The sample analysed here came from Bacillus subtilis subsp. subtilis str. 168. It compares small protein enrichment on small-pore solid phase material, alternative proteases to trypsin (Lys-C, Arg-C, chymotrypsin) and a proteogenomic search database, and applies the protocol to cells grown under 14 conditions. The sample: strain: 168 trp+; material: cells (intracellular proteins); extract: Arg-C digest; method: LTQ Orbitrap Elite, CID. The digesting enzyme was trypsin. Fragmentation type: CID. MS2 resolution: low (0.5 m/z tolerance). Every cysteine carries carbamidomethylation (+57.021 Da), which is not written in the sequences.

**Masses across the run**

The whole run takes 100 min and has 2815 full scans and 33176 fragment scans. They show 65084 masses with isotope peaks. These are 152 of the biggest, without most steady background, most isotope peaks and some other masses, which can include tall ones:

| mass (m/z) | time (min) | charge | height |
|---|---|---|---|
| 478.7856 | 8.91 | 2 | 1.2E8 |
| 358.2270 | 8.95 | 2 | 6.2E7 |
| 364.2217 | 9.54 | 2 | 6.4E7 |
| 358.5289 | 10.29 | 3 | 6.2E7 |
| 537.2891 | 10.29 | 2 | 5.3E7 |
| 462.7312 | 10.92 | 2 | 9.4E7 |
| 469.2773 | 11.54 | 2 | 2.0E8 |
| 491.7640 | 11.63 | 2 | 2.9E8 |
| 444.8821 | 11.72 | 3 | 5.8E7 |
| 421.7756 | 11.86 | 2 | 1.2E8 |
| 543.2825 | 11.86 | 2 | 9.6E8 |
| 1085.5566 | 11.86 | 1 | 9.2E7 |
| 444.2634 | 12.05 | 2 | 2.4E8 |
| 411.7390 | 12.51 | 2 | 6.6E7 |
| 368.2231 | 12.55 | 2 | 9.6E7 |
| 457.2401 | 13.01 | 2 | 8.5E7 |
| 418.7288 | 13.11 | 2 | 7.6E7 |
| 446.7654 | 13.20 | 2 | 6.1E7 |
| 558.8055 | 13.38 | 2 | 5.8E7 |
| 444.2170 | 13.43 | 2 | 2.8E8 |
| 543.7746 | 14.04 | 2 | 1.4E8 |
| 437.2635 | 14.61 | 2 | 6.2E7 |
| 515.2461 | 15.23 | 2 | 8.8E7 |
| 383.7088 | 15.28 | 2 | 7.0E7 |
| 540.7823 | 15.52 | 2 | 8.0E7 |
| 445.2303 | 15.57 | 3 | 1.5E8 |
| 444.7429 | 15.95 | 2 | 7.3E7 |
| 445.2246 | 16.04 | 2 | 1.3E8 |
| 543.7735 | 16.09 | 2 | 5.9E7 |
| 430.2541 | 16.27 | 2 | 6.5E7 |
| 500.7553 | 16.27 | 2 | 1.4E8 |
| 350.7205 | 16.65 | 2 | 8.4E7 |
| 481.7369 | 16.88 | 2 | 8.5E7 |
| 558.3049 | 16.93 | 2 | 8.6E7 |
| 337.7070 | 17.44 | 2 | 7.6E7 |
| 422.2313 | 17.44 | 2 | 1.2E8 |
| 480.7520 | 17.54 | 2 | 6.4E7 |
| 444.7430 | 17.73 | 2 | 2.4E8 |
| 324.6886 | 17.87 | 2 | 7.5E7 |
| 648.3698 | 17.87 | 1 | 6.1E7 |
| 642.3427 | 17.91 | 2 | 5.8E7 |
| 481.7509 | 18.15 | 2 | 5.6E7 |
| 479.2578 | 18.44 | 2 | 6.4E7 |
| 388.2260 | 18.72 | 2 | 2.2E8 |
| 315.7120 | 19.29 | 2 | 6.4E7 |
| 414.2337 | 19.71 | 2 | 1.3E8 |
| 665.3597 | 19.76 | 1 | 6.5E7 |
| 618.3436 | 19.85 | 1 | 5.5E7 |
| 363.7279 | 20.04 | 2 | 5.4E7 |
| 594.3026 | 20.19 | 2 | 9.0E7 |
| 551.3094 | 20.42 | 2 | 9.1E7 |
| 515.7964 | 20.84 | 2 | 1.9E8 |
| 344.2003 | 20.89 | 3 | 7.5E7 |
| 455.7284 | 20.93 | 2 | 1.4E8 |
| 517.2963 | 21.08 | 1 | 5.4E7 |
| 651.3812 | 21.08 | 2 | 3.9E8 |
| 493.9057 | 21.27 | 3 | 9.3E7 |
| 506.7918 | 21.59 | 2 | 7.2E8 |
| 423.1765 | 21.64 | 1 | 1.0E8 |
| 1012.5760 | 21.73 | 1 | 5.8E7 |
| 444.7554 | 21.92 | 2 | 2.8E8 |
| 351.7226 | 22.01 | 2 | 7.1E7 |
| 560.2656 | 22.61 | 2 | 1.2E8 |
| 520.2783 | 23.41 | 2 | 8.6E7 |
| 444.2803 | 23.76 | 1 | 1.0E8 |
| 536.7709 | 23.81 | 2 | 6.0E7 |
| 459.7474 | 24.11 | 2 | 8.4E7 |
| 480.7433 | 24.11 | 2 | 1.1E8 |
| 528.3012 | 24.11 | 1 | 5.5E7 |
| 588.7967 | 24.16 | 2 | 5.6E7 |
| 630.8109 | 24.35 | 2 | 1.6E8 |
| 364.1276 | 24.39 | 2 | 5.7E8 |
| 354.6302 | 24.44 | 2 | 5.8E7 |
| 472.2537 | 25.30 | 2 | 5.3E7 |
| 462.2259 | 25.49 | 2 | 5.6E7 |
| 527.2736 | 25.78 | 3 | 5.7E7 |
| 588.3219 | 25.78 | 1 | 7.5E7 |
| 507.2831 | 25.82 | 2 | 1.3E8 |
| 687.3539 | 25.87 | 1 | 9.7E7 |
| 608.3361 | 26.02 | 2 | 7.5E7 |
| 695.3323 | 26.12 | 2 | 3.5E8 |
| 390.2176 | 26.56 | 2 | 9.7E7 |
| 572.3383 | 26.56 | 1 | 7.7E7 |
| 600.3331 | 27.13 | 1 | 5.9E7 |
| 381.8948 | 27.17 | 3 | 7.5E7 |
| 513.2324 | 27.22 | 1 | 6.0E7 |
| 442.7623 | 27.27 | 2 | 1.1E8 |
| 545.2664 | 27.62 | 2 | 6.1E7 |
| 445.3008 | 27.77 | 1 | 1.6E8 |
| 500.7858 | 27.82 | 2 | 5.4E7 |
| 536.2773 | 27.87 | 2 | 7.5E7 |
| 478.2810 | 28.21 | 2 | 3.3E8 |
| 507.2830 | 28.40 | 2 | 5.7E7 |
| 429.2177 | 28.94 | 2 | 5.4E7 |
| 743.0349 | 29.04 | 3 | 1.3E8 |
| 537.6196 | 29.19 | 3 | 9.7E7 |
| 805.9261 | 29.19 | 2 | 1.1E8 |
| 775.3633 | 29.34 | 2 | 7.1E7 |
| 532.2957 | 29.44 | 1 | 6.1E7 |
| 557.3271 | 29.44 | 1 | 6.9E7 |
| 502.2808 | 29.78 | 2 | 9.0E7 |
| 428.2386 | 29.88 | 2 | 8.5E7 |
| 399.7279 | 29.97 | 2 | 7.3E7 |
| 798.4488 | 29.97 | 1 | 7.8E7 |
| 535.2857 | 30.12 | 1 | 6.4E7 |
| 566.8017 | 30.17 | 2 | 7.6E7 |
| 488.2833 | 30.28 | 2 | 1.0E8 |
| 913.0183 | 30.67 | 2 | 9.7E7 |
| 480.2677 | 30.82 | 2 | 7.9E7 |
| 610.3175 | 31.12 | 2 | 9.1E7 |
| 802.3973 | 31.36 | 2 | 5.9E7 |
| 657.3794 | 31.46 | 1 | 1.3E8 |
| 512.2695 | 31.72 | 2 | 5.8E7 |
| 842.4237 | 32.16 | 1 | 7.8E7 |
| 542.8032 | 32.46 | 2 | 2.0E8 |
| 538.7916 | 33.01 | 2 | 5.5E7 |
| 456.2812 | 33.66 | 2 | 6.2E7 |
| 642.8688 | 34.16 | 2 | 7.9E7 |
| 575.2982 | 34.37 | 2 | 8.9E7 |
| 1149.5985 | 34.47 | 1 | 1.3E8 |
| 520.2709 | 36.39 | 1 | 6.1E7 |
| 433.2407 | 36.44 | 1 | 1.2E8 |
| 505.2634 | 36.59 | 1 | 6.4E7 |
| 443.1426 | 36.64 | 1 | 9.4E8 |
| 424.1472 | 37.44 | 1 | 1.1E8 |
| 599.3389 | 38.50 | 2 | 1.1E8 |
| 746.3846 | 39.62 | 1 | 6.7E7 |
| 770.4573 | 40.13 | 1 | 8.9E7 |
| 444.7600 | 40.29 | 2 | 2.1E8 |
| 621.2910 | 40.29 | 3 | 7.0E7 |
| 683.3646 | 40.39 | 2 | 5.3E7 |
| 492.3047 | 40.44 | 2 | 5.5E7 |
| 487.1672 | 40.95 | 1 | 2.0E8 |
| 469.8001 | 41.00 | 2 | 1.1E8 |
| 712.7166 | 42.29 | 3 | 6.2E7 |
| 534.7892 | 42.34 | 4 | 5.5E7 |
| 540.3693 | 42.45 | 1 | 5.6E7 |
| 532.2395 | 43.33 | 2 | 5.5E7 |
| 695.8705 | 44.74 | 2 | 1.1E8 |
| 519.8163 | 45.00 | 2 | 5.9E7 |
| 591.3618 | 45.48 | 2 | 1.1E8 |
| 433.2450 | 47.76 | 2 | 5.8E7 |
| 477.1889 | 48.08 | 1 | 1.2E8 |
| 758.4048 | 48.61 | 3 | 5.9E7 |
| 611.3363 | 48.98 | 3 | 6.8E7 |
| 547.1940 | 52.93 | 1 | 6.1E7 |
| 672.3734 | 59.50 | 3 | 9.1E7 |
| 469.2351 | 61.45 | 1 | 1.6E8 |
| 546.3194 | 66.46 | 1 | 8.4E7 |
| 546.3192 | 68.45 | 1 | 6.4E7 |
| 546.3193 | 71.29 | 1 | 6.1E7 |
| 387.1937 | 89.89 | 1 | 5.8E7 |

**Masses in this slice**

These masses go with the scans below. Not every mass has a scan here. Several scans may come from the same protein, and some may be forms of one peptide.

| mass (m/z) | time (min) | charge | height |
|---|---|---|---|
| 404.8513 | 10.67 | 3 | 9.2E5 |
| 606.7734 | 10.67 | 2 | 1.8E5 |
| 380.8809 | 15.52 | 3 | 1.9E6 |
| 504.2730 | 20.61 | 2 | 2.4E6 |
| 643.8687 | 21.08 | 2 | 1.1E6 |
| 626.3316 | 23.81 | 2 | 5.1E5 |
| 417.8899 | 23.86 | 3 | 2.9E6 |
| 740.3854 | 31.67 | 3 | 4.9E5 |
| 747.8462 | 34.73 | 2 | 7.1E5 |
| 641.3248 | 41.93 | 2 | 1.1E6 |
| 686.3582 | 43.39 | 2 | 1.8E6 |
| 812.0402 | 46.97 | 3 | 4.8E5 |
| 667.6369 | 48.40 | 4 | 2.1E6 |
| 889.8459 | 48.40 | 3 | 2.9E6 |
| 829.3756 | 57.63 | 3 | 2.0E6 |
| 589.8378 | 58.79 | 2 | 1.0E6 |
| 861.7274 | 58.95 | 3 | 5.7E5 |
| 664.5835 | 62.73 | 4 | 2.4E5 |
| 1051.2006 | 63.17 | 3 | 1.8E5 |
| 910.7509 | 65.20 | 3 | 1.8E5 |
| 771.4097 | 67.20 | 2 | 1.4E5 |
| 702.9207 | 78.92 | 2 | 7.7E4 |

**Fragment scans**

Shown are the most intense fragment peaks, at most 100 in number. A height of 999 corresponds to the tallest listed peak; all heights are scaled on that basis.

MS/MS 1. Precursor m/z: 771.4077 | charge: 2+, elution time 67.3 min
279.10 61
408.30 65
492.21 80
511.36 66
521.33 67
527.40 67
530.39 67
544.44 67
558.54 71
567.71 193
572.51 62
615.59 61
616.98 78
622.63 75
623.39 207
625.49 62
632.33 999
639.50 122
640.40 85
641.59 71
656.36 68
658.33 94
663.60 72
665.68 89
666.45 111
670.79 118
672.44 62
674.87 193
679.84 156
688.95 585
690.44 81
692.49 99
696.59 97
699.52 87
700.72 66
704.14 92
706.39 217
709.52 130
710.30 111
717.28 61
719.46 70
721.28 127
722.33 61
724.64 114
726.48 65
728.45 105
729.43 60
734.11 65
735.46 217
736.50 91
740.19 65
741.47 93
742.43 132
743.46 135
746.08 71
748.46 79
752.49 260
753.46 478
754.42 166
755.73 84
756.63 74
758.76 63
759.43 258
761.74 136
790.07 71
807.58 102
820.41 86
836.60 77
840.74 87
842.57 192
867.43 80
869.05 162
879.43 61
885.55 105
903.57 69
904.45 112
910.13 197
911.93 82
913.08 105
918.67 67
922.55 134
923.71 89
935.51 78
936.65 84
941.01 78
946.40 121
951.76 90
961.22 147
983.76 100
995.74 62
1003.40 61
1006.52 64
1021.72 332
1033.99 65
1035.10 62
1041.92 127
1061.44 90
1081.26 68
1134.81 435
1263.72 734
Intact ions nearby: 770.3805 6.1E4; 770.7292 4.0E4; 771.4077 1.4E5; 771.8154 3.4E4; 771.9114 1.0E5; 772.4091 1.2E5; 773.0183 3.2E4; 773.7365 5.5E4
Labelled peaks: 279.10: y2 +LF; 408.30: y3 +E; 521.33: y4 +I; 735.46: y6 +DV; 836.60: y7 +T; 663.60: y11 2+; 492.21: b4; 706.39: b6 +TI; 807.58: b7 +T; 922.55: b8 +D; 1021.72: b9 +V; 1134.81: b10 +I; 1263.72: b11 +E; 632.33: b11 2+; 688.95: b12 2+ +L; 904.45: b8-H2O; 736.50: y6 iso1; 923.71: b8 iso1
Best candidate: SEFKTITDVIELF
Conf.: near certain

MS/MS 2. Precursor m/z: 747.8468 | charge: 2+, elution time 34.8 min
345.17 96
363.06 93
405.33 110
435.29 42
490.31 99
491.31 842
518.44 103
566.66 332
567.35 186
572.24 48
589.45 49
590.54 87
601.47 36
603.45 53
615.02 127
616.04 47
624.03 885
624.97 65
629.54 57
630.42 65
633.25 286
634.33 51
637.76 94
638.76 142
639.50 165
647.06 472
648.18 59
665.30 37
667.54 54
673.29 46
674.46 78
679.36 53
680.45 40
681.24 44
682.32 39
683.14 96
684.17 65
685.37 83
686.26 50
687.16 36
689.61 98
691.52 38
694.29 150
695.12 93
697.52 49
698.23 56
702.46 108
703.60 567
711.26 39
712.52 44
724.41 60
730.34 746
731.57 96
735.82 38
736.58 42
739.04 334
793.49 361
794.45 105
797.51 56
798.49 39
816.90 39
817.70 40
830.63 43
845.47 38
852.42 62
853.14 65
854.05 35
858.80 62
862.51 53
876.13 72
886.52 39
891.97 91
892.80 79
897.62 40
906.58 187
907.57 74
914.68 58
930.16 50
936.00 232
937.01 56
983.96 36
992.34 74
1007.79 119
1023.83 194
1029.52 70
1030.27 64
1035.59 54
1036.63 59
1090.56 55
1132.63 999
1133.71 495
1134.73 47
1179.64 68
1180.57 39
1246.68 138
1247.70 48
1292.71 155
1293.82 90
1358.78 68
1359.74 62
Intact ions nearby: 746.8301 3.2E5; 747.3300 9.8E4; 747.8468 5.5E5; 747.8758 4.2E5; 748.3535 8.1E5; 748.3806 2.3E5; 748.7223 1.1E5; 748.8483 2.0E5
Labelled peaks: 405.33: y3 +TER; 518.44: y4 +I; 793.49: y6 +CD; 906.58: y7 +L; 1035.59: y8 +E; 1132.63: y9 +P; 566.66: y9 2+; 1246.68: y10 +N; 624.03: y10 2+; 589.45: b5; 702.46: b6 +L; 862.51: b7 +C; 1090.56: b9 +DI; 615.02: y10-H2O 2+; 345.17: b3-H2O; 572.24: b5-NH3; 685.37: b6-NH3; 845.47: b7-NH3; 1292.71: a11; 739.04: prec-H2O 2+; 794.45: y6 iso1; 907.57: y7 iso1; 1133.71: y9 iso1; 1247.70: y10 iso1
Best candidate: FTNPELCDITER
Conf.: near certain

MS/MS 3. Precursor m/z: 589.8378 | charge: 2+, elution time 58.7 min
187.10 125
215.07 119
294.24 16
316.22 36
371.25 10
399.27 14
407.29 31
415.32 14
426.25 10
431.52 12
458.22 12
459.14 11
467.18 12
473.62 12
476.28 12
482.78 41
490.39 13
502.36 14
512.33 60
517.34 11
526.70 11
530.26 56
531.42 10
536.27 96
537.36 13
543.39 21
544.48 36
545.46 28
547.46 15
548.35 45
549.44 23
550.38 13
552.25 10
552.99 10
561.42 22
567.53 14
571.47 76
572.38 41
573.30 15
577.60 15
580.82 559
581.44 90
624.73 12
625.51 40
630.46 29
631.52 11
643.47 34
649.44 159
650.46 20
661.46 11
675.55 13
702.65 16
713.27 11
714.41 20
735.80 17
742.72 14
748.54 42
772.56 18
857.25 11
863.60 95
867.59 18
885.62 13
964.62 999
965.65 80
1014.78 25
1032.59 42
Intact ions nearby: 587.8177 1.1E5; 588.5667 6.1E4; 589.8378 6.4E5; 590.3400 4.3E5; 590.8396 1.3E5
Labelled peaks: 407.29: y3 +LFK; 536.27: y4 +E; 649.44: y5 +I; 748.54: y6 +V; 863.60: y7 +D; 964.62: y8 +T; 482.78: y8 2+; 215.07: b2 +TI; 316.22: b3 +T; 530.26: b5 +DV; 643.47: b6 +I; 1032.59: b9 +ELF; 512.33: b5-H2O; 625.51: b6-H2O; 187.10: a2; 580.82: prec-H2O 2+; 531.42: b5 iso1; 537.36: y4 iso1; 650.46: y5 iso1; 965.65: y8 iso1
Best candidate: TITDVIELFK
Conf.: near certain

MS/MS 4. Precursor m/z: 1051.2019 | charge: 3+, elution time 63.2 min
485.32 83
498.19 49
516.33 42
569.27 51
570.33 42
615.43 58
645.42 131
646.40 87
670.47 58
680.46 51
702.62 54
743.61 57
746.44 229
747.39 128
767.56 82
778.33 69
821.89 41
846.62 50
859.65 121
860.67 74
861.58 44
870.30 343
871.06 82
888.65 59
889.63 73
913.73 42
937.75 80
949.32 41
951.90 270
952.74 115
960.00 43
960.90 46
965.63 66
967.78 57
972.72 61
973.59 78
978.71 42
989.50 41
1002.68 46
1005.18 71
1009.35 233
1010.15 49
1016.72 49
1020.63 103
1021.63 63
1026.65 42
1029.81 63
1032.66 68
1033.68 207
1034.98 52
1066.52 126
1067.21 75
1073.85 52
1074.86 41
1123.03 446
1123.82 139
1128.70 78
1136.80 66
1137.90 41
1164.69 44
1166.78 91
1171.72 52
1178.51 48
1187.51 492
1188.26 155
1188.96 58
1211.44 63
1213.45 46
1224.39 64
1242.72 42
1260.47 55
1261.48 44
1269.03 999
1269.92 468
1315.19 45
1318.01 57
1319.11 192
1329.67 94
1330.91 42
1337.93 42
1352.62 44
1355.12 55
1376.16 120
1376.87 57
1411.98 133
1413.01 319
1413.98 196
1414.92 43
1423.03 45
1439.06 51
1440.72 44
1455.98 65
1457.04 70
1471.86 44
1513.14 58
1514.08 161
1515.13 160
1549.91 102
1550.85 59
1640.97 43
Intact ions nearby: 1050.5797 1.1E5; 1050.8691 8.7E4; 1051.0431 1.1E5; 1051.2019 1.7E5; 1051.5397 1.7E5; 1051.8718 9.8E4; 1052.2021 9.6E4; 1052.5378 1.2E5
Labelled peaks: 1016.72: y8; 870.30: y16 2+; 951.90: y17 2+ +Y; 1009.35: y18 2+ +D; 1066.52: y19 2+ +N(deam); 1123.03: y20 2+ +L; 1187.51: y21 2+ +E; 1269.03: y22 2+ +Y; 1319.11: y23 2+ +V; 1376.16: y24 2+ +D; 1440.72: y25 2+ +E; 516.33: b5; 778.33: b7 +VY; 1020.63: b9 +EL; 498.19: b5-H2O; 1021.63: b9 iso1
Best candidate: AEAEDVYELN(deam)DYPGVSLGLVKWPMSVLR
Conf.: toss-up

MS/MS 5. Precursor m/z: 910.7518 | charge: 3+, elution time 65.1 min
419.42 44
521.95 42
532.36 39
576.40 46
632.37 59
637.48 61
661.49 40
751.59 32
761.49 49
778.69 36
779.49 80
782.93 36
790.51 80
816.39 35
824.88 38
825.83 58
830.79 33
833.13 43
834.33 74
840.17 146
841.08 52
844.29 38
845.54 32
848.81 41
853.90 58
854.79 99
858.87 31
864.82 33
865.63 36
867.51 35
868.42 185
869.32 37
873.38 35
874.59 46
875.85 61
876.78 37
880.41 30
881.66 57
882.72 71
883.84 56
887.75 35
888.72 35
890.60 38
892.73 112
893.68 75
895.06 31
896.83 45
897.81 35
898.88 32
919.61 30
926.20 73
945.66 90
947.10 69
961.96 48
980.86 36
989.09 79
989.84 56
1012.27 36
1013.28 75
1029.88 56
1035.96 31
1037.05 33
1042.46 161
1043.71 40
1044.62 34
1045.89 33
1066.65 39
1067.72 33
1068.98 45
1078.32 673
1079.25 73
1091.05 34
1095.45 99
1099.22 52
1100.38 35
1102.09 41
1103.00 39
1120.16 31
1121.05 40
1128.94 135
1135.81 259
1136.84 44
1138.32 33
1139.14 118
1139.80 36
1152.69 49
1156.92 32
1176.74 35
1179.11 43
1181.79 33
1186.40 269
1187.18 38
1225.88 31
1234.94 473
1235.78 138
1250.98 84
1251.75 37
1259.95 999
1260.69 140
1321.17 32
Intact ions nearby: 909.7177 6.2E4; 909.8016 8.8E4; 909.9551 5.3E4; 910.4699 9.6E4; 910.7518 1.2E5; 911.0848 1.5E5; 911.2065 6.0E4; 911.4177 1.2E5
Labelled peaks: 532.36: y4; 661.49: y5 +E; 790.51: y6 +E; 1066.65: y8 +FE; 1078.32: y17 2+; 1135.81: y18 2+ +D; 1186.40: y19 2+ +T; 1259.95: y20 2+ +F; 840.17: y20 3+; 576.40: b5; 1234.94: b20 2+; 1250.98: y20-H2O 2+ or y20-NH3 2+; 1067.72: y8 iso1
Best candidate: LVFTDPFFDHDTNDFEEELRPF
Conf.: near certain

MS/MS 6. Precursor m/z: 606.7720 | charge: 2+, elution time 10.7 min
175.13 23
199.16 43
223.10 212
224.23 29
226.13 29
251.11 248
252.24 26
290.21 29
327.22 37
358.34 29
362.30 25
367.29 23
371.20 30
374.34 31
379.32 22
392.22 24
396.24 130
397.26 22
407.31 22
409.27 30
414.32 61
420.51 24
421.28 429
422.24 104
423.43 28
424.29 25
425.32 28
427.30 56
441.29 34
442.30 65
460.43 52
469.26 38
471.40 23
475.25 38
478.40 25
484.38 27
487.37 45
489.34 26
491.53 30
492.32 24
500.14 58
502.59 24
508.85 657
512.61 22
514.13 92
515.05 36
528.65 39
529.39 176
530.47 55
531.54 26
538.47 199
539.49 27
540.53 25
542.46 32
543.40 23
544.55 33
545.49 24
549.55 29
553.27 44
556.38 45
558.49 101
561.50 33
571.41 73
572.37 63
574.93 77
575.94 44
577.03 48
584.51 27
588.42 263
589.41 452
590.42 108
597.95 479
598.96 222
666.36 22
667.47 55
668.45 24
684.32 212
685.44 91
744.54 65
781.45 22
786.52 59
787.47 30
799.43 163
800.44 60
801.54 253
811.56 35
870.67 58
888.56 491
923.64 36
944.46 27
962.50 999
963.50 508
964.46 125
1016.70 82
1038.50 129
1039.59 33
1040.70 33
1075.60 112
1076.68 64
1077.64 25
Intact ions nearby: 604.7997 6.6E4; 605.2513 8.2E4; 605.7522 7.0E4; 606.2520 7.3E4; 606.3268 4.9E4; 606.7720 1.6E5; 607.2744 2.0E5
Labelled peaks: 175.13: y1 +R; 290.21: y2 +D; 427.30: y3 +H; 556.38: y4 +E; 684.32: y5 +Q; 799.43: y6 +D; 962.50: y7 +Y; 1075.60: y8 +I; 538.47: y8 2+; 251.11: b2 +HI; 414.32: b3 +Y; 529.39: b4 +D; 786.52: b6 +QE; 1038.50: b8 +HD; 409.27: y3-H2O; 666.36: y5-H2O; 781.45: y6-H2O; 944.46: y7-H2O; 396.24: b3-H2O; 223.10: a2; 597.95: prec-H2O 2+; 397.26: b3-H2O iso1; 530.47: b4 iso1; 685.44: y5 iso1; 787.47: b6 iso1; 800.44: y6 iso1; 963.50: y7 iso1; 1039.59: b8 iso1; 1076.68: y8 iso1
Best candidate: HIYDQEHDR
Conf.: near certain

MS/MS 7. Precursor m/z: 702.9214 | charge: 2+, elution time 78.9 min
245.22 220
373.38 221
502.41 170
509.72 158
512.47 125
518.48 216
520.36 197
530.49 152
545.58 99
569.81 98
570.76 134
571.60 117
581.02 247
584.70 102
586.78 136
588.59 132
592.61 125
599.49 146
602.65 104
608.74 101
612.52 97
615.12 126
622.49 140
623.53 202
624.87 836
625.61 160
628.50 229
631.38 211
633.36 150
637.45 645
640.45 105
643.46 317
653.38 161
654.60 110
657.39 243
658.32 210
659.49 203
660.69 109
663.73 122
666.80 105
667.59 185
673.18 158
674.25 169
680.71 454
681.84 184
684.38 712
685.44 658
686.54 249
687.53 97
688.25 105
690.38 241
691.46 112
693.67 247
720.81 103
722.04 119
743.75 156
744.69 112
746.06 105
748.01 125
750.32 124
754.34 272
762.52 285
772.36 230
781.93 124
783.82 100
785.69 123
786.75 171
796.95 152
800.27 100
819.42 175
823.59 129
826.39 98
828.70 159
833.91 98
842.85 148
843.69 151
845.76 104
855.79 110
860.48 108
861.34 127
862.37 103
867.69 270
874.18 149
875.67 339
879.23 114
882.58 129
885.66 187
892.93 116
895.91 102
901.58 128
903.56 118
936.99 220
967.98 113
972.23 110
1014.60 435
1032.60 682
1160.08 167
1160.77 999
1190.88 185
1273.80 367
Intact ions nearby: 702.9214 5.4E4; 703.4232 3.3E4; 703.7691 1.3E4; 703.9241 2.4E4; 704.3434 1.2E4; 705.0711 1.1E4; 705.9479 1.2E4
Against scan 3, this peptide measures about 226.17 Da heavier. The peaks in common include that scan's b6 and b9. Moved by the same mass: that scan's y3 to 633.36 (y5 here), y4 to 762.52 (y6 here), y5 to 875.67 (y7 here), y8 to 1190.88 (y10 here).
Labelled peaks: 245.22: y2 +LL; 373.38: y3 +K; 520.36: y4 +F; 633.36: y5 +L; 762.52: y6 +E; 875.67: y7 +I; 545.58: y9 2+ +DV; 1190.88: y10 +T; 643.46: b6; 1032.60: b9 +ELF; 1160.77: b10 +K; 1273.80: b11 +L; 637.45: b11 2+; 1014.60: b9-H2O; 502.41: y4-H2O or a5
Best candidate: TITDVIELFKLL
Conf.: near certain

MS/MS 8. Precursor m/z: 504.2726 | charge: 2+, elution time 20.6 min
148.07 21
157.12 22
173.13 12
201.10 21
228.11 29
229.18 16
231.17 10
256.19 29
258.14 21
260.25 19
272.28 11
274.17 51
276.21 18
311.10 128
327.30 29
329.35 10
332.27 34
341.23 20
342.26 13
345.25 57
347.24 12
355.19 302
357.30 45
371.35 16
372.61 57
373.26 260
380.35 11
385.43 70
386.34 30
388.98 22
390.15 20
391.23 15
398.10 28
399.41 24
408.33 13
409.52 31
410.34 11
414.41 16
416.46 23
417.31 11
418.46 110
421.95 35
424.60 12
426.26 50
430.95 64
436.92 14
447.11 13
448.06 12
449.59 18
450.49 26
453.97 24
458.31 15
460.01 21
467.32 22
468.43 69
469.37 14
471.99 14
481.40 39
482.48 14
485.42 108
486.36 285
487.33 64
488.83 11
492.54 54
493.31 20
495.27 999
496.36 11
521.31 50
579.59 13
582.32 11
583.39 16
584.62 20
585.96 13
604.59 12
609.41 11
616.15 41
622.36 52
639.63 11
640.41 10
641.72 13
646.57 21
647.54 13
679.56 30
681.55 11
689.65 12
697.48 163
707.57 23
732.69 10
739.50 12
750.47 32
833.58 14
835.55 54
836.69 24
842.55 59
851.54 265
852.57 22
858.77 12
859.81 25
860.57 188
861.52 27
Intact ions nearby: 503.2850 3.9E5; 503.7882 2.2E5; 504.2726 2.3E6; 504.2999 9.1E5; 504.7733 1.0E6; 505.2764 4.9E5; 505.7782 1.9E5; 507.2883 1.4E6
Labelled peaks: 148.07: y1 +E; 311.10: y2 +Y; 521.31: y4 +PL; 622.36: y5 +T; 750.47: y6 +K; 851.54: y7 +T; 426.26: y7 2+; 157.12: b2 +GV; 258.14: b3 +T; 487.33: b5 +KT; 697.48: b7 +PL; 860.57: b8 +Y; 679.56: b7-H2O; 842.55: b8-H2O; 495.27: prec-H2O 2+; 852.57: y7 iso1; 861.52: b8 iso1
Best candidate: GVTKTPLYE
Conf.: near certain

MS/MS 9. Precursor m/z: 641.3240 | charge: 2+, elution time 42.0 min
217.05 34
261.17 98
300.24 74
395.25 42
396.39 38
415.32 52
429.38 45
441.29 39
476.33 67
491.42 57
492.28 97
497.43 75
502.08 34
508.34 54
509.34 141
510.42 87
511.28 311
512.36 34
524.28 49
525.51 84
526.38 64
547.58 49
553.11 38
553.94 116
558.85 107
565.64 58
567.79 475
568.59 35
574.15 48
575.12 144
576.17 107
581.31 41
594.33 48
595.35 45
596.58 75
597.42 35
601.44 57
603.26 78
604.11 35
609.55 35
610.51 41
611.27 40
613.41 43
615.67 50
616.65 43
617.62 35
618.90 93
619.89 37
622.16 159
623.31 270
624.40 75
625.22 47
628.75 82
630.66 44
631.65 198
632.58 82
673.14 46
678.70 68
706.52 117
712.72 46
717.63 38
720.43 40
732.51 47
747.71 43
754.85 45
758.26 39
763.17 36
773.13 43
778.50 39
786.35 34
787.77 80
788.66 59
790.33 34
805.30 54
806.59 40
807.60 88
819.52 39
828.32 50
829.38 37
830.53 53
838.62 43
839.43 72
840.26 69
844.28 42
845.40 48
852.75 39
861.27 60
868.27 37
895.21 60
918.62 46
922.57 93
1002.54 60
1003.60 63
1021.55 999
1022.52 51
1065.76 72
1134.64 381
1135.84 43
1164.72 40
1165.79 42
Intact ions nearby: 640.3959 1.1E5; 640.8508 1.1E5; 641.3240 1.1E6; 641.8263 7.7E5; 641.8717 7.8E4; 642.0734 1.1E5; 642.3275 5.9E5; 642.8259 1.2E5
Relative to scan 1, the neutral mass is about 260.17 Da lighter. The peaks in common include that scan's b4, b6, b7, b8, b9 and b10. Moved by the same mass: that scan's y4 to 261.17 (y2 here).
Labelled peaks: 261.17: y2 +IE; 918.62: y8; 217.05: b2 +SE; 492.28: b4 +FK; 706.52: b6 +TI; 807.60: b7 +T; 922.57: b8 +D; 1021.55: b9 +V; 511.28: b9 2+; 1134.64: b10 +I; 567.79: b10 2+; 1003.60: b9-H2O; 1022.52: b9 iso1; 1135.84: b10 iso1
Best candidate: SEFKTITDVIE
Conf.: very likely

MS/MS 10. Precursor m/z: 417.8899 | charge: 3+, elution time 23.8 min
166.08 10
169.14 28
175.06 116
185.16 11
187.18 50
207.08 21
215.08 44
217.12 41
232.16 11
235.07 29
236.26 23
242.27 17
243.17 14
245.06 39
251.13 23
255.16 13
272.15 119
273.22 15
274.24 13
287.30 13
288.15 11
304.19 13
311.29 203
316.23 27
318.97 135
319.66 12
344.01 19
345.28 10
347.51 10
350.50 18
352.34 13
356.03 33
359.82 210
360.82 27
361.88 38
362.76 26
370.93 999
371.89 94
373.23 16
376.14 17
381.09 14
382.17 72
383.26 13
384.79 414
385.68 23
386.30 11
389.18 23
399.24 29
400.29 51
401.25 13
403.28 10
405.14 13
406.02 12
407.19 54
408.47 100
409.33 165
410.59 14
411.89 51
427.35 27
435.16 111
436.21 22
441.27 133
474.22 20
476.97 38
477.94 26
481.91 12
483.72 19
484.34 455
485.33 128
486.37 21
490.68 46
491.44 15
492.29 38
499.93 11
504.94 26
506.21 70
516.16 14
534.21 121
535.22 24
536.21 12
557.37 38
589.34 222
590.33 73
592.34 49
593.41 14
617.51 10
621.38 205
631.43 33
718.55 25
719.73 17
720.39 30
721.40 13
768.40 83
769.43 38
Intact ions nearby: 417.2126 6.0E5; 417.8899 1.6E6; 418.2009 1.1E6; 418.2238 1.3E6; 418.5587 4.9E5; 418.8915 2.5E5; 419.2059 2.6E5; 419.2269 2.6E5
Labelled peaks: 175.06: y1 +R; 272.15: y2 +P; 484.34: y4 +LV; 621.38: y5 +H; 311.29: y5 2+; 718.55: y6 +P; 359.82: y6 2+; 409.33: y7 2+ +V; 318.97: y8 3+ +H; 169.14: b2 +(pyro)-QG; 435.16: b4 +EH; 534.21: b5 +V; 316.23: b6 2+ +P; 768.40: b7 +H; 384.79: b7 2+; 441.27: b8 2+ +L; 436.21: b4 iso1; 485.33: y4 iso1; 535.22: b5 iso1; 769.43: b7 iso1
Best candidate: (pyro)-QGEHVPHLVPR
Conf.: near certain

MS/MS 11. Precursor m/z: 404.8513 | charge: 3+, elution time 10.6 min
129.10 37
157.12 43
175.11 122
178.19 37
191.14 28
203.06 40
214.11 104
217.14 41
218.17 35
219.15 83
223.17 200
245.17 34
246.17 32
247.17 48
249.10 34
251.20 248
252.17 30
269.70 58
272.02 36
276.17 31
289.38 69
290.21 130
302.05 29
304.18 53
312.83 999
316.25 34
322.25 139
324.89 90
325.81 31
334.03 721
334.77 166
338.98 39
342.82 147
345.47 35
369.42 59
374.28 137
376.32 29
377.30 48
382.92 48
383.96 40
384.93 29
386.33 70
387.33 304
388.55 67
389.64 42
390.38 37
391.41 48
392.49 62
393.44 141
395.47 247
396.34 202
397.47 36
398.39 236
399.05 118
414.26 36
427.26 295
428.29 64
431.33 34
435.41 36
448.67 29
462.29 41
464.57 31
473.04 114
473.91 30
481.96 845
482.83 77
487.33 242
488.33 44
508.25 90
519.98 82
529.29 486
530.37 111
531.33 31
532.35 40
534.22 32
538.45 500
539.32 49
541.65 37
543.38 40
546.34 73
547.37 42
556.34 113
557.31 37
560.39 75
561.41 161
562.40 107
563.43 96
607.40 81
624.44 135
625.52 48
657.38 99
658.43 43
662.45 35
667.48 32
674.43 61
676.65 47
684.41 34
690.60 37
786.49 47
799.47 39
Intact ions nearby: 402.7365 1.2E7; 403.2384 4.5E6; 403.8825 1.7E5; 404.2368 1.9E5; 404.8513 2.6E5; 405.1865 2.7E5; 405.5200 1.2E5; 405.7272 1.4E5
The same neutral mass as scan 6, at another charge and at about the same time. Shared peaks include that scan's b4, y1, y2, y3, y4, y5, y6 and y8 2+.
Labelled peaks: 175.11: y1 +R; 290.21: y2 +D; 427.26: y3 +H; 214.11: y3 2+; 556.34: y4 +E; 684.41: y5 +Q; 342.82: y5 2+; 799.47: y6 +D; 481.96: y7 2+ +Y; 538.45: y8 2+ +I; 251.20: b2 +HI; 414.26: b3 +Y; 529.29: b4 +D; 657.38: b5 +Q; 519.98: b8 2+ +EHD; 223.17: a2; 399.05: prec-H2O 3+; 428.29: y3 iso1; 530.37: b4 iso1; 557.31: y4 iso1; 658.43: b5 iso1
Best candidate: HIYDQEHDR
Conf.: near certain

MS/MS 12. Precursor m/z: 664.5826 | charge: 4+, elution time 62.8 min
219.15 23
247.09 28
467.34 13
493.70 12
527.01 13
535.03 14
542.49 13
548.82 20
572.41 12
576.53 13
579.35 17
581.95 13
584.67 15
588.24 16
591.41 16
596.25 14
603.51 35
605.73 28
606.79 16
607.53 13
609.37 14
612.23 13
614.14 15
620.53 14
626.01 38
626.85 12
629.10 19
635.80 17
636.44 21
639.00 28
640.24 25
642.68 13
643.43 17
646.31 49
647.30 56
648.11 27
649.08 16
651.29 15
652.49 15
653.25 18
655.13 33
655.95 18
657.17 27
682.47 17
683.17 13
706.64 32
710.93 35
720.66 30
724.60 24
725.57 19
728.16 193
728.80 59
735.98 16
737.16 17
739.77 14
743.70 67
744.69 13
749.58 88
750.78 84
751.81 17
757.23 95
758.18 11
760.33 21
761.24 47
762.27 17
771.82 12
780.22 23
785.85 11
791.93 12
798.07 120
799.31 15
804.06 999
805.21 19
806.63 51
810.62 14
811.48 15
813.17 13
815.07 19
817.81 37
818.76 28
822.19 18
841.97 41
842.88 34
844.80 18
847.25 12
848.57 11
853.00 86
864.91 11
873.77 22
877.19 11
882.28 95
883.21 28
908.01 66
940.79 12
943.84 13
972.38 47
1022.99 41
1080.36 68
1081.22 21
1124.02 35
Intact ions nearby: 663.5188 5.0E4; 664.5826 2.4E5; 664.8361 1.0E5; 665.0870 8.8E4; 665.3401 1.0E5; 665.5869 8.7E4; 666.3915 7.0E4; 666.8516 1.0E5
Labelled peaks: 706.64: y12 2+; 757.23: y13 2+ +T; 841.97: y15 2+ +AV; 749.58: y20 3+; 853.00: y22 3+ +FY; 247.09: b2 +VF; 219.15: a2; 804.06: y21 3+ or b21 3+
Best candidate: VFYSDTEMAVTVMEDLSHLKIAR
Conf.: near certain

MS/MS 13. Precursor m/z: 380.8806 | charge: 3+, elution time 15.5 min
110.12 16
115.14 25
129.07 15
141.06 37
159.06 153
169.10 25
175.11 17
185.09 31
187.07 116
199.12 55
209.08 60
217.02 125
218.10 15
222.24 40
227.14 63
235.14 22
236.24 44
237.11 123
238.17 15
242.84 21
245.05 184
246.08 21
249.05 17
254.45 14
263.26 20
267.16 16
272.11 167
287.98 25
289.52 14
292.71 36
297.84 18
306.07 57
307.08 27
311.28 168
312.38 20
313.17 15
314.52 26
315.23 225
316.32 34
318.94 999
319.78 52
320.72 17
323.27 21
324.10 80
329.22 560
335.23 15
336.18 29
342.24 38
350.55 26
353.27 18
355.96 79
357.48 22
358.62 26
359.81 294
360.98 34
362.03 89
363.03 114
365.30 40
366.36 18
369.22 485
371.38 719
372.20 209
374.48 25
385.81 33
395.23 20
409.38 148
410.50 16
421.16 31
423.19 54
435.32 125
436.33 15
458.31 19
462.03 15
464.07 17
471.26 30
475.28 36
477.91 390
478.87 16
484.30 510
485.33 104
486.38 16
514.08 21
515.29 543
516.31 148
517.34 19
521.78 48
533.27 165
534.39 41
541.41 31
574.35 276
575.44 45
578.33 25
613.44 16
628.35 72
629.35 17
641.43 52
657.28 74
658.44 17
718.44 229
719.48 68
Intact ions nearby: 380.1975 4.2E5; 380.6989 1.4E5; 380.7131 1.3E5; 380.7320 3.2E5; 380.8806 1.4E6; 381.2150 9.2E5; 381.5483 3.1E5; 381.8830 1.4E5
Against scan 10, the neutral mass is about 111.03 Da lighter. Recurring here: that scan's y2, y4, y5 2+, y6, y6 2+, y7 2+ and y8 3+. Moved by the same mass, divided by the ion's charge: that scan's b4 to 324.10 (b3 here), b5 to 423.19 (b4 here), b7 to 657.28 (b6 here), b7 2+ to 329.22 (b6 2+ here).
Labelled peaks: 272.11: y2 +PR; 371.38: y3 +V; 484.30: y4 +L; 311.28: y5 2+ +H; 718.44: y6 +P; 359.81: y6 2+; 409.38: y7 2+ +V; 477.91: y8 2+ +H; 318.94: y8 3+; 362.03: y9 3+ +E; 187.07: b2 +GE; 324.10: b3 +H; 423.19: b4 +V; 657.28: b6 +PH; 329.22: b6 2+; 435.32: b8 2+ +LV; 533.27: y9-H2O 2+; 169.10: b2-H2O; 306.07: b3-H2O; 159.06: a2; 372.20: y3 iso1; 485.33: y4 iso1; 658.44: b6 iso1; 719.48: y6 iso1
Best candidate: GEHVPHLVPR
Conf.: near certain

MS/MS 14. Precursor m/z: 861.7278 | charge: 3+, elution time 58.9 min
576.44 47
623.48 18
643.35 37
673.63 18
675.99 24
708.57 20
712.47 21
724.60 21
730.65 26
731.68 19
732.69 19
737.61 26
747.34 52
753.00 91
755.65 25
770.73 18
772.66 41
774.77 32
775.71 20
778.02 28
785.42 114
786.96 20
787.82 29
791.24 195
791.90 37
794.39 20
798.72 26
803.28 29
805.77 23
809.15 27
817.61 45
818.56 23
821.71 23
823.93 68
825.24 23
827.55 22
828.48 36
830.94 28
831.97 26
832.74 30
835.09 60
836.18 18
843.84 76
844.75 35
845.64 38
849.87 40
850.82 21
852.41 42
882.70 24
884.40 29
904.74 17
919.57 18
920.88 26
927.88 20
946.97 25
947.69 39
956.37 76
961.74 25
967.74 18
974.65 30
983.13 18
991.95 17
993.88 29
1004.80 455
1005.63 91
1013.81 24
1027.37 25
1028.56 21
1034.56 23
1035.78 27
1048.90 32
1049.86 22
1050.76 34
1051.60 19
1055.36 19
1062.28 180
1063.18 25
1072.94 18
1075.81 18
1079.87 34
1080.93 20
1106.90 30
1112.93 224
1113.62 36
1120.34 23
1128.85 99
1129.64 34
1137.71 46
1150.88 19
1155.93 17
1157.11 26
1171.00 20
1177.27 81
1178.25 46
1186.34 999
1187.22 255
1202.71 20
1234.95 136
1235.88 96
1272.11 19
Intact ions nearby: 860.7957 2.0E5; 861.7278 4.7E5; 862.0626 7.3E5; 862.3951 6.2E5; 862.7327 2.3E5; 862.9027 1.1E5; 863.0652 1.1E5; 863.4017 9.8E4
Relative to scan 5, the neutral mass is about 147.07 Da lighter. Shared peaks include scan 5's b5 and b20 2+. Shifted by that mass, divided by the ion's charge: scan 5's y6 to 643.35 (y5 here), y17 2+ to 1004.80 (y16 2+ here), y18 2+ to 1062.28 (y17 2+ here), y19 2+ to 1112.93 (y18 2+ here), y20 2+ to 1186.34 (y19 2+ here).
Labelled peaks: 643.35: y5; 1034.56: y8 +DFE; 1004.80: y16 2+; 1062.28: y17 2+ +D; 1112.93: y18 2+ +T; 1186.34: y19 2+ +F; 791.24: y19 3+; 576.44: b5; 1234.95: b20 2+; 1177.27: y19-H2O 2+
Best candidate: LVFTDPFFDHDTNDFEEELRP
Conf.: near certain

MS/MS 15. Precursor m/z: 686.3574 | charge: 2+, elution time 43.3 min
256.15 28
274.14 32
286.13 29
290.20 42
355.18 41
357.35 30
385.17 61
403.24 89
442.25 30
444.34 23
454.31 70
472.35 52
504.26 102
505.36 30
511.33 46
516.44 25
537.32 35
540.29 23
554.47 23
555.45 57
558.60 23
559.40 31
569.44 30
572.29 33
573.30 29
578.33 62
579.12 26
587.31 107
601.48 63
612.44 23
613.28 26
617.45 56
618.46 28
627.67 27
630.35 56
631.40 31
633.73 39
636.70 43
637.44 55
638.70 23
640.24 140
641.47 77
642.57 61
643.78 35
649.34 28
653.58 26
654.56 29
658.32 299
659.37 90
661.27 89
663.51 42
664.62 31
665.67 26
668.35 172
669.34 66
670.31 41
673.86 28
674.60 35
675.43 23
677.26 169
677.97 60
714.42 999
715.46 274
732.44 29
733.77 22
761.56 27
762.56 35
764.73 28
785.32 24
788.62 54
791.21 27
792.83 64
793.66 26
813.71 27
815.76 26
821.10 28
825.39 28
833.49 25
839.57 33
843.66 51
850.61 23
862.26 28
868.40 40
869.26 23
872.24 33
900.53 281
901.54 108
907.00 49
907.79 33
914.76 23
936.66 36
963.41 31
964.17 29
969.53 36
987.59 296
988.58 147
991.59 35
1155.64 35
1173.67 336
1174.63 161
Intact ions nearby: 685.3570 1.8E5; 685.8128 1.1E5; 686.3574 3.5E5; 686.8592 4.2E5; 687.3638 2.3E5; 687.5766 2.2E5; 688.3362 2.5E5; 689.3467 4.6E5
Labelled peaks: 290.20: y2 +DR; 403.24: y3 +I; 504.26: y4 +T; 617.45: y5 +L; 714.42: y6 +P; 900.53: y7 +W; 987.59: y8 +S; 1173.67: y10 +GE; 587.31: y10 2+; 256.15: b3 +VVG; 385.17: b4 +E; 658.32: b6 +SW; 868.40: b8 +PL; 1155.64: y10-H2O; 454.31: b5-H2O; 640.24: b6-H2O; 444.34: a5; 677.26: prec-H2O 2+; 505.36: y4 iso1; 618.46: y5 iso1; 659.37: b6 iso1; 715.46: y6 iso1; 869.26: b8 iso1; 901.54: y7 iso1; 988.58: y8 iso1; 1174.63: y10 iso1
Best candidate: VVGESWPLTIDR
Conf.: very likely

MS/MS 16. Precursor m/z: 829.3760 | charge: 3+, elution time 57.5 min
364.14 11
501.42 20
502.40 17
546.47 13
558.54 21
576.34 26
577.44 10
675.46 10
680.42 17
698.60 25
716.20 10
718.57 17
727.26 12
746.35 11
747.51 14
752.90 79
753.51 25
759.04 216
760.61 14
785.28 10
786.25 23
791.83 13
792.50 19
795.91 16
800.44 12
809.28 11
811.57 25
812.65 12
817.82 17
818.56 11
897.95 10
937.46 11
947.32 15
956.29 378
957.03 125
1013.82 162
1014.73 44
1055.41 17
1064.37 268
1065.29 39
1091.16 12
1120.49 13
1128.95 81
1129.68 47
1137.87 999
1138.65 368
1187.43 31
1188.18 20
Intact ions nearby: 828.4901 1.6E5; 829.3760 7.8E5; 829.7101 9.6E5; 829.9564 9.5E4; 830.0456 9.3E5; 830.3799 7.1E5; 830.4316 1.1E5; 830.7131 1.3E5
Against scan 14, this peptide measures about 97.06 Da lighter. Shared peaks include scan 14's b5. Shifted by that mass, divided by the ion's charge: scan 14's y16 2+ to 956.29 (y15 2+ here), y17 2+ to 1013.82 (y16 2+ here), y19 2+ to 1137.87 (y18 2+ here), y19 3+ to 759.04 (y18 3+ here).
Labelled peaks: 956.29: y15 2+; 1013.82: y16 2+ +D; 1137.87: y18 2+ +FT; 759.04: y18 3+; 1187.43: y19 2+ +V; 576.34: b5; 1064.37: y17 2+ or b9-H2O; 1128.95: y18-NH3 2+ or y18-H2O 2+; 577.44: b5 iso1
Best candidate: LVFTDPFFDHDTNDFEEELR
Conf.: near certain

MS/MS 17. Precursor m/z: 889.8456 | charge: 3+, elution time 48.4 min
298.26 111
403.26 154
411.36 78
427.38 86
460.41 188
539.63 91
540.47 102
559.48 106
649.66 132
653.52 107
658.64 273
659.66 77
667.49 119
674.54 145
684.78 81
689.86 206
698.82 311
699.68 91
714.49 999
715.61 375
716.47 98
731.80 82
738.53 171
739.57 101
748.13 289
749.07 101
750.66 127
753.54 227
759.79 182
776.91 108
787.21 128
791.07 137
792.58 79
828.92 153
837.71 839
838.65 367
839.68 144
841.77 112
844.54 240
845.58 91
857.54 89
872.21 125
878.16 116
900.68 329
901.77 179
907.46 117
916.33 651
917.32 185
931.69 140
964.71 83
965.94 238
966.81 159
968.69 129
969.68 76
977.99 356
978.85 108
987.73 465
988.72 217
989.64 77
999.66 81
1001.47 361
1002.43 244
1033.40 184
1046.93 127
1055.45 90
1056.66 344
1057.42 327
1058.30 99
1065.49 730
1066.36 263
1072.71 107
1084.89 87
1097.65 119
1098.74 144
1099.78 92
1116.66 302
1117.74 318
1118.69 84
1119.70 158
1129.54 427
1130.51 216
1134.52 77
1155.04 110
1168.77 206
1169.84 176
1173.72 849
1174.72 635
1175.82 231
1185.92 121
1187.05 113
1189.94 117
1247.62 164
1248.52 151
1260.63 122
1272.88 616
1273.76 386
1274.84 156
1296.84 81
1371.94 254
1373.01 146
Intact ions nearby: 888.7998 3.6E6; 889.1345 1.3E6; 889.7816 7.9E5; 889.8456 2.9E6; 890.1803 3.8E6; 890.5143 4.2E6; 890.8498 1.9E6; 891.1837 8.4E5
Against scan 15, this peptide measures about 1295.81 Da heavier. Shared peaks include scan 15's y3, y6, y7, y8 and y10.
Labelled peaks: 403.26: y3 +IDR; 714.49: y6 +PLT; 900.68: y7 +W; 987.73: y8 +S; 1116.66: y9 +E; 1173.72: y10 +G; 1272.88: y11 +V; 1371.94: y12 +V; 750.66: y13 2+ +K; 916.33: y16 2+ +PYA; 965.94: y17 2+ +V; 1001.47: y18 2+ +A; 1065.49: y19 2+ +Q; 1129.54: y20 2+ +K; 1185.92: y21 2+ +I; 298.26: b3 +ALI; 411.36: b4 +I; 539.63: b5 +K; 667.49: b6 +Q; 738.53: b7 +A; 837.71: b8 +V; 1168.77: b11 +PYA; 1296.84: b12 +K; 698.82: b13 2+ +V; 748.13: b14 2+ +V; 776.91: b15 2+ +G; 977.99: b18 2+ +ESW; 1189.94: b22 2+; 1247.62: b23 2+ +D; 1098.74: y9-H2O; 715.61: y6 iso1; 739.57: b7 iso1; 838.65: b8 iso1; 901.77: y7 iso1; 988.72: y8 iso1; 1099.78: y9-H2O iso1; 1169.84: b11 iso1; 1174.72: y10 iso1; 1273.76: y11 iso1; 1373.01: y12 iso1
Best candidate: ALIIKQAVPYAKVVGESWPLTIDR
Conf.: near certain

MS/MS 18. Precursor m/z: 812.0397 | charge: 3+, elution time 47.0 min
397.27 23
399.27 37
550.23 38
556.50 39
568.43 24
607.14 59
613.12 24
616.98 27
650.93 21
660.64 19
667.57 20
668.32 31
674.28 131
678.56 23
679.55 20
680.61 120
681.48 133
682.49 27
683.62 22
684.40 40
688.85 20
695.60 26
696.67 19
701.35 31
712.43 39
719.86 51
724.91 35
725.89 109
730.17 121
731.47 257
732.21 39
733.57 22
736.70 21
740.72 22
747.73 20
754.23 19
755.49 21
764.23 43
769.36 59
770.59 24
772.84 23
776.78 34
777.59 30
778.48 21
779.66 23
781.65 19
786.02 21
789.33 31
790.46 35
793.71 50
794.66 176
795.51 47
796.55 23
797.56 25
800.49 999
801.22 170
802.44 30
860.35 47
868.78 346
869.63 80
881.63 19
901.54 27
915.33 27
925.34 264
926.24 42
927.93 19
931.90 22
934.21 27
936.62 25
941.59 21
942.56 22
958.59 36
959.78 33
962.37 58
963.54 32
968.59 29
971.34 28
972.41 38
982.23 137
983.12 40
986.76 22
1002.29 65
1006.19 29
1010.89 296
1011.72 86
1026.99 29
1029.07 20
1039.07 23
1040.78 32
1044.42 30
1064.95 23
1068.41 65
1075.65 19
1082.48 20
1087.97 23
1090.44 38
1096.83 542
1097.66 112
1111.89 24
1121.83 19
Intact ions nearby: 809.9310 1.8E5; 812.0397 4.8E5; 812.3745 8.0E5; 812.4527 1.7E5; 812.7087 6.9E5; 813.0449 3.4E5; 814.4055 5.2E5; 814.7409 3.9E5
Labelled peaks: 684.40: y5; 962.37: y7 +YD; 730.17: y11 2+; 868.78: y13 2+ +NY; 925.34: y14 2+ +L; 982.23: y15 2+ +N; 1010.89: y16 2+ +G; 674.28: y16 3+; 1096.83: y18 2+ +GD; 731.47: y18 3+; 680.61: b12 2+ or y10 2+; 963.54: y7 iso1
Best candidate: EIGDGNLNYVFHIYDQEHDR
Conf.: near certain

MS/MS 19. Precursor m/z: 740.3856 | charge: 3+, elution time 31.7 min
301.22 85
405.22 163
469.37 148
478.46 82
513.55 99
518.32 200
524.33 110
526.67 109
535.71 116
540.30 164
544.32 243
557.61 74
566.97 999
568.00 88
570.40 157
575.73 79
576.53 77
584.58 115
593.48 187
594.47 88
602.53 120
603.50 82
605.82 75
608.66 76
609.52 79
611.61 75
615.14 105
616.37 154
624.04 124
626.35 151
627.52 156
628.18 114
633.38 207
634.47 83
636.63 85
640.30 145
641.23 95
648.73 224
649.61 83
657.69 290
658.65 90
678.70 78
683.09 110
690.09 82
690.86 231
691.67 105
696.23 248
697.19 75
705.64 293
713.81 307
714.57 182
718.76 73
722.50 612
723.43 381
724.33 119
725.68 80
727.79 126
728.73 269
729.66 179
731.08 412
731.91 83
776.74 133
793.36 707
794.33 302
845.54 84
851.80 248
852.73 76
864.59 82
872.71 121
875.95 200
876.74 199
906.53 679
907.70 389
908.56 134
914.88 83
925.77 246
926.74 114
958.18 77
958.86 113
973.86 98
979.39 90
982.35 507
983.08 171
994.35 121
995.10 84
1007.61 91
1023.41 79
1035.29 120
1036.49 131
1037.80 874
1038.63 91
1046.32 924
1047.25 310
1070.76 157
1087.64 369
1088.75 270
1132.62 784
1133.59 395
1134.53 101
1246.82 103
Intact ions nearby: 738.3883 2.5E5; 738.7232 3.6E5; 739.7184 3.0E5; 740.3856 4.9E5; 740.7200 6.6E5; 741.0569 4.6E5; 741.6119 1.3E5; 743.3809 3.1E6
Against scan 2, this peptide measures about 724.46 Da heavier. Shared peaks include that scan's y3, y4, y6, y7, y9, y9 2+ and y10 2+.
Labelled peaks: 405.22: y3 +TER; 518.32: y4 +I; 633.38: y5 +D; 793.36: y6 +C; 906.53: y7 +L; 1132.62: y9 +PE; 566.97: y9 2+; 624.04: y10 2+ +N; 875.95: y14 2+; 925.77: y15 2+ +V; 982.35: y16 2+ +L; 1046.32: y17 2+ +Q; 469.37: b4; 872.71: b7 +KQF; 1087.64: b9 +TN; 544.32: b9 2+; 657.69: b11 2+ +PE; 713.81: b12 2+ +L; 851.80: b14 2+ +CD; 605.82: b15 3+ +I; 958.86: b16 2+ +T; 1023.41: b17 2+ +E; 616.37: y5-NH3; 634.47: y5 iso1; 794.33: y6 iso1; 907.70: y7 iso1; 1088.75: b9 iso1; 1133.59: y9 iso1
Best candidate: KQLVKQFTNPELCDITER
Conf.: near certain

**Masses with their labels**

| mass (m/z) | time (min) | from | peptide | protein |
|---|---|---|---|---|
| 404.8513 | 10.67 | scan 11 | HIYDQEHDR | mtnK |
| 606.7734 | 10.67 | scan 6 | HIYDQEHDR | mtnK |
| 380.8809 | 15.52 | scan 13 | GEHVPHLVPR | mtnK |
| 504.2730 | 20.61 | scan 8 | GVTKTPLYE | mtnK |
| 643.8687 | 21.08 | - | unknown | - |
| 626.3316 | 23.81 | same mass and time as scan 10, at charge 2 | (pyro)-QGEHVPHLVPR | mtnK |
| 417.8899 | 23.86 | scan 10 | (pyro)-QGEHVPHLVPR | mtnK |
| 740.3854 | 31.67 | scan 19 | KQLVKQFTNPELCDITER | mtnK |
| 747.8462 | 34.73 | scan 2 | FTNPELCDITER | mtnK |
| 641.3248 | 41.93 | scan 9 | SEFKTITDVIE | mtnK |
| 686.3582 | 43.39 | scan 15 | VVGESWPLTIDR | mtnK |
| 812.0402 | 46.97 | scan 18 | EIGDGNLNYVFHIYDQEHDR | mtnK |
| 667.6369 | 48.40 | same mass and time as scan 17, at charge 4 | ALIIKQAVPYAKVVGESWPLTIDR | mtnK |
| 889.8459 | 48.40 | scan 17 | ALIIKQAVPYAKVVGESWPLTIDR | mtnK |
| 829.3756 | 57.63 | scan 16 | LVFTDPFFDHDTNDFEEELR | mtnK |
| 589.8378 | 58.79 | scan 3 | TITDVIELFK | mtnK |
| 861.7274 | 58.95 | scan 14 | LVFTDPFFDHDTNDFEEELRP | mtnK |
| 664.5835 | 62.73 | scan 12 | VFYSDTEMAVTVMEDLSHLKIAR | mtnK |
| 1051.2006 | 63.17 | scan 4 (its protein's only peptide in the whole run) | AEAEDVYELN(deam)DYPGVSLGLVKWPMSVLR (only a guess) | galT, if the peptide is right (rests on one peptide) |
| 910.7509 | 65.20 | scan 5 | LVFTDPFFDHDTNDFEEELRPF | mtnK |
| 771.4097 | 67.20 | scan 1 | SEFKTITDVIELF | mtnK |
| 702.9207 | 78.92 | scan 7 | TITDVIELFKLL | mtnK |

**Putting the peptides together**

- Scans 1, 2, 3, 5, 6, 7, 8, 9, 10, 11, 12, 13, 14, 15, 16, 17, 18 and 19: 17 peptides of Methylthioribose kinase (mtnK, O31663). These scans cover residues 2-10, 37-80, 91-124, 162-201 and 379-394 of its 397 residues.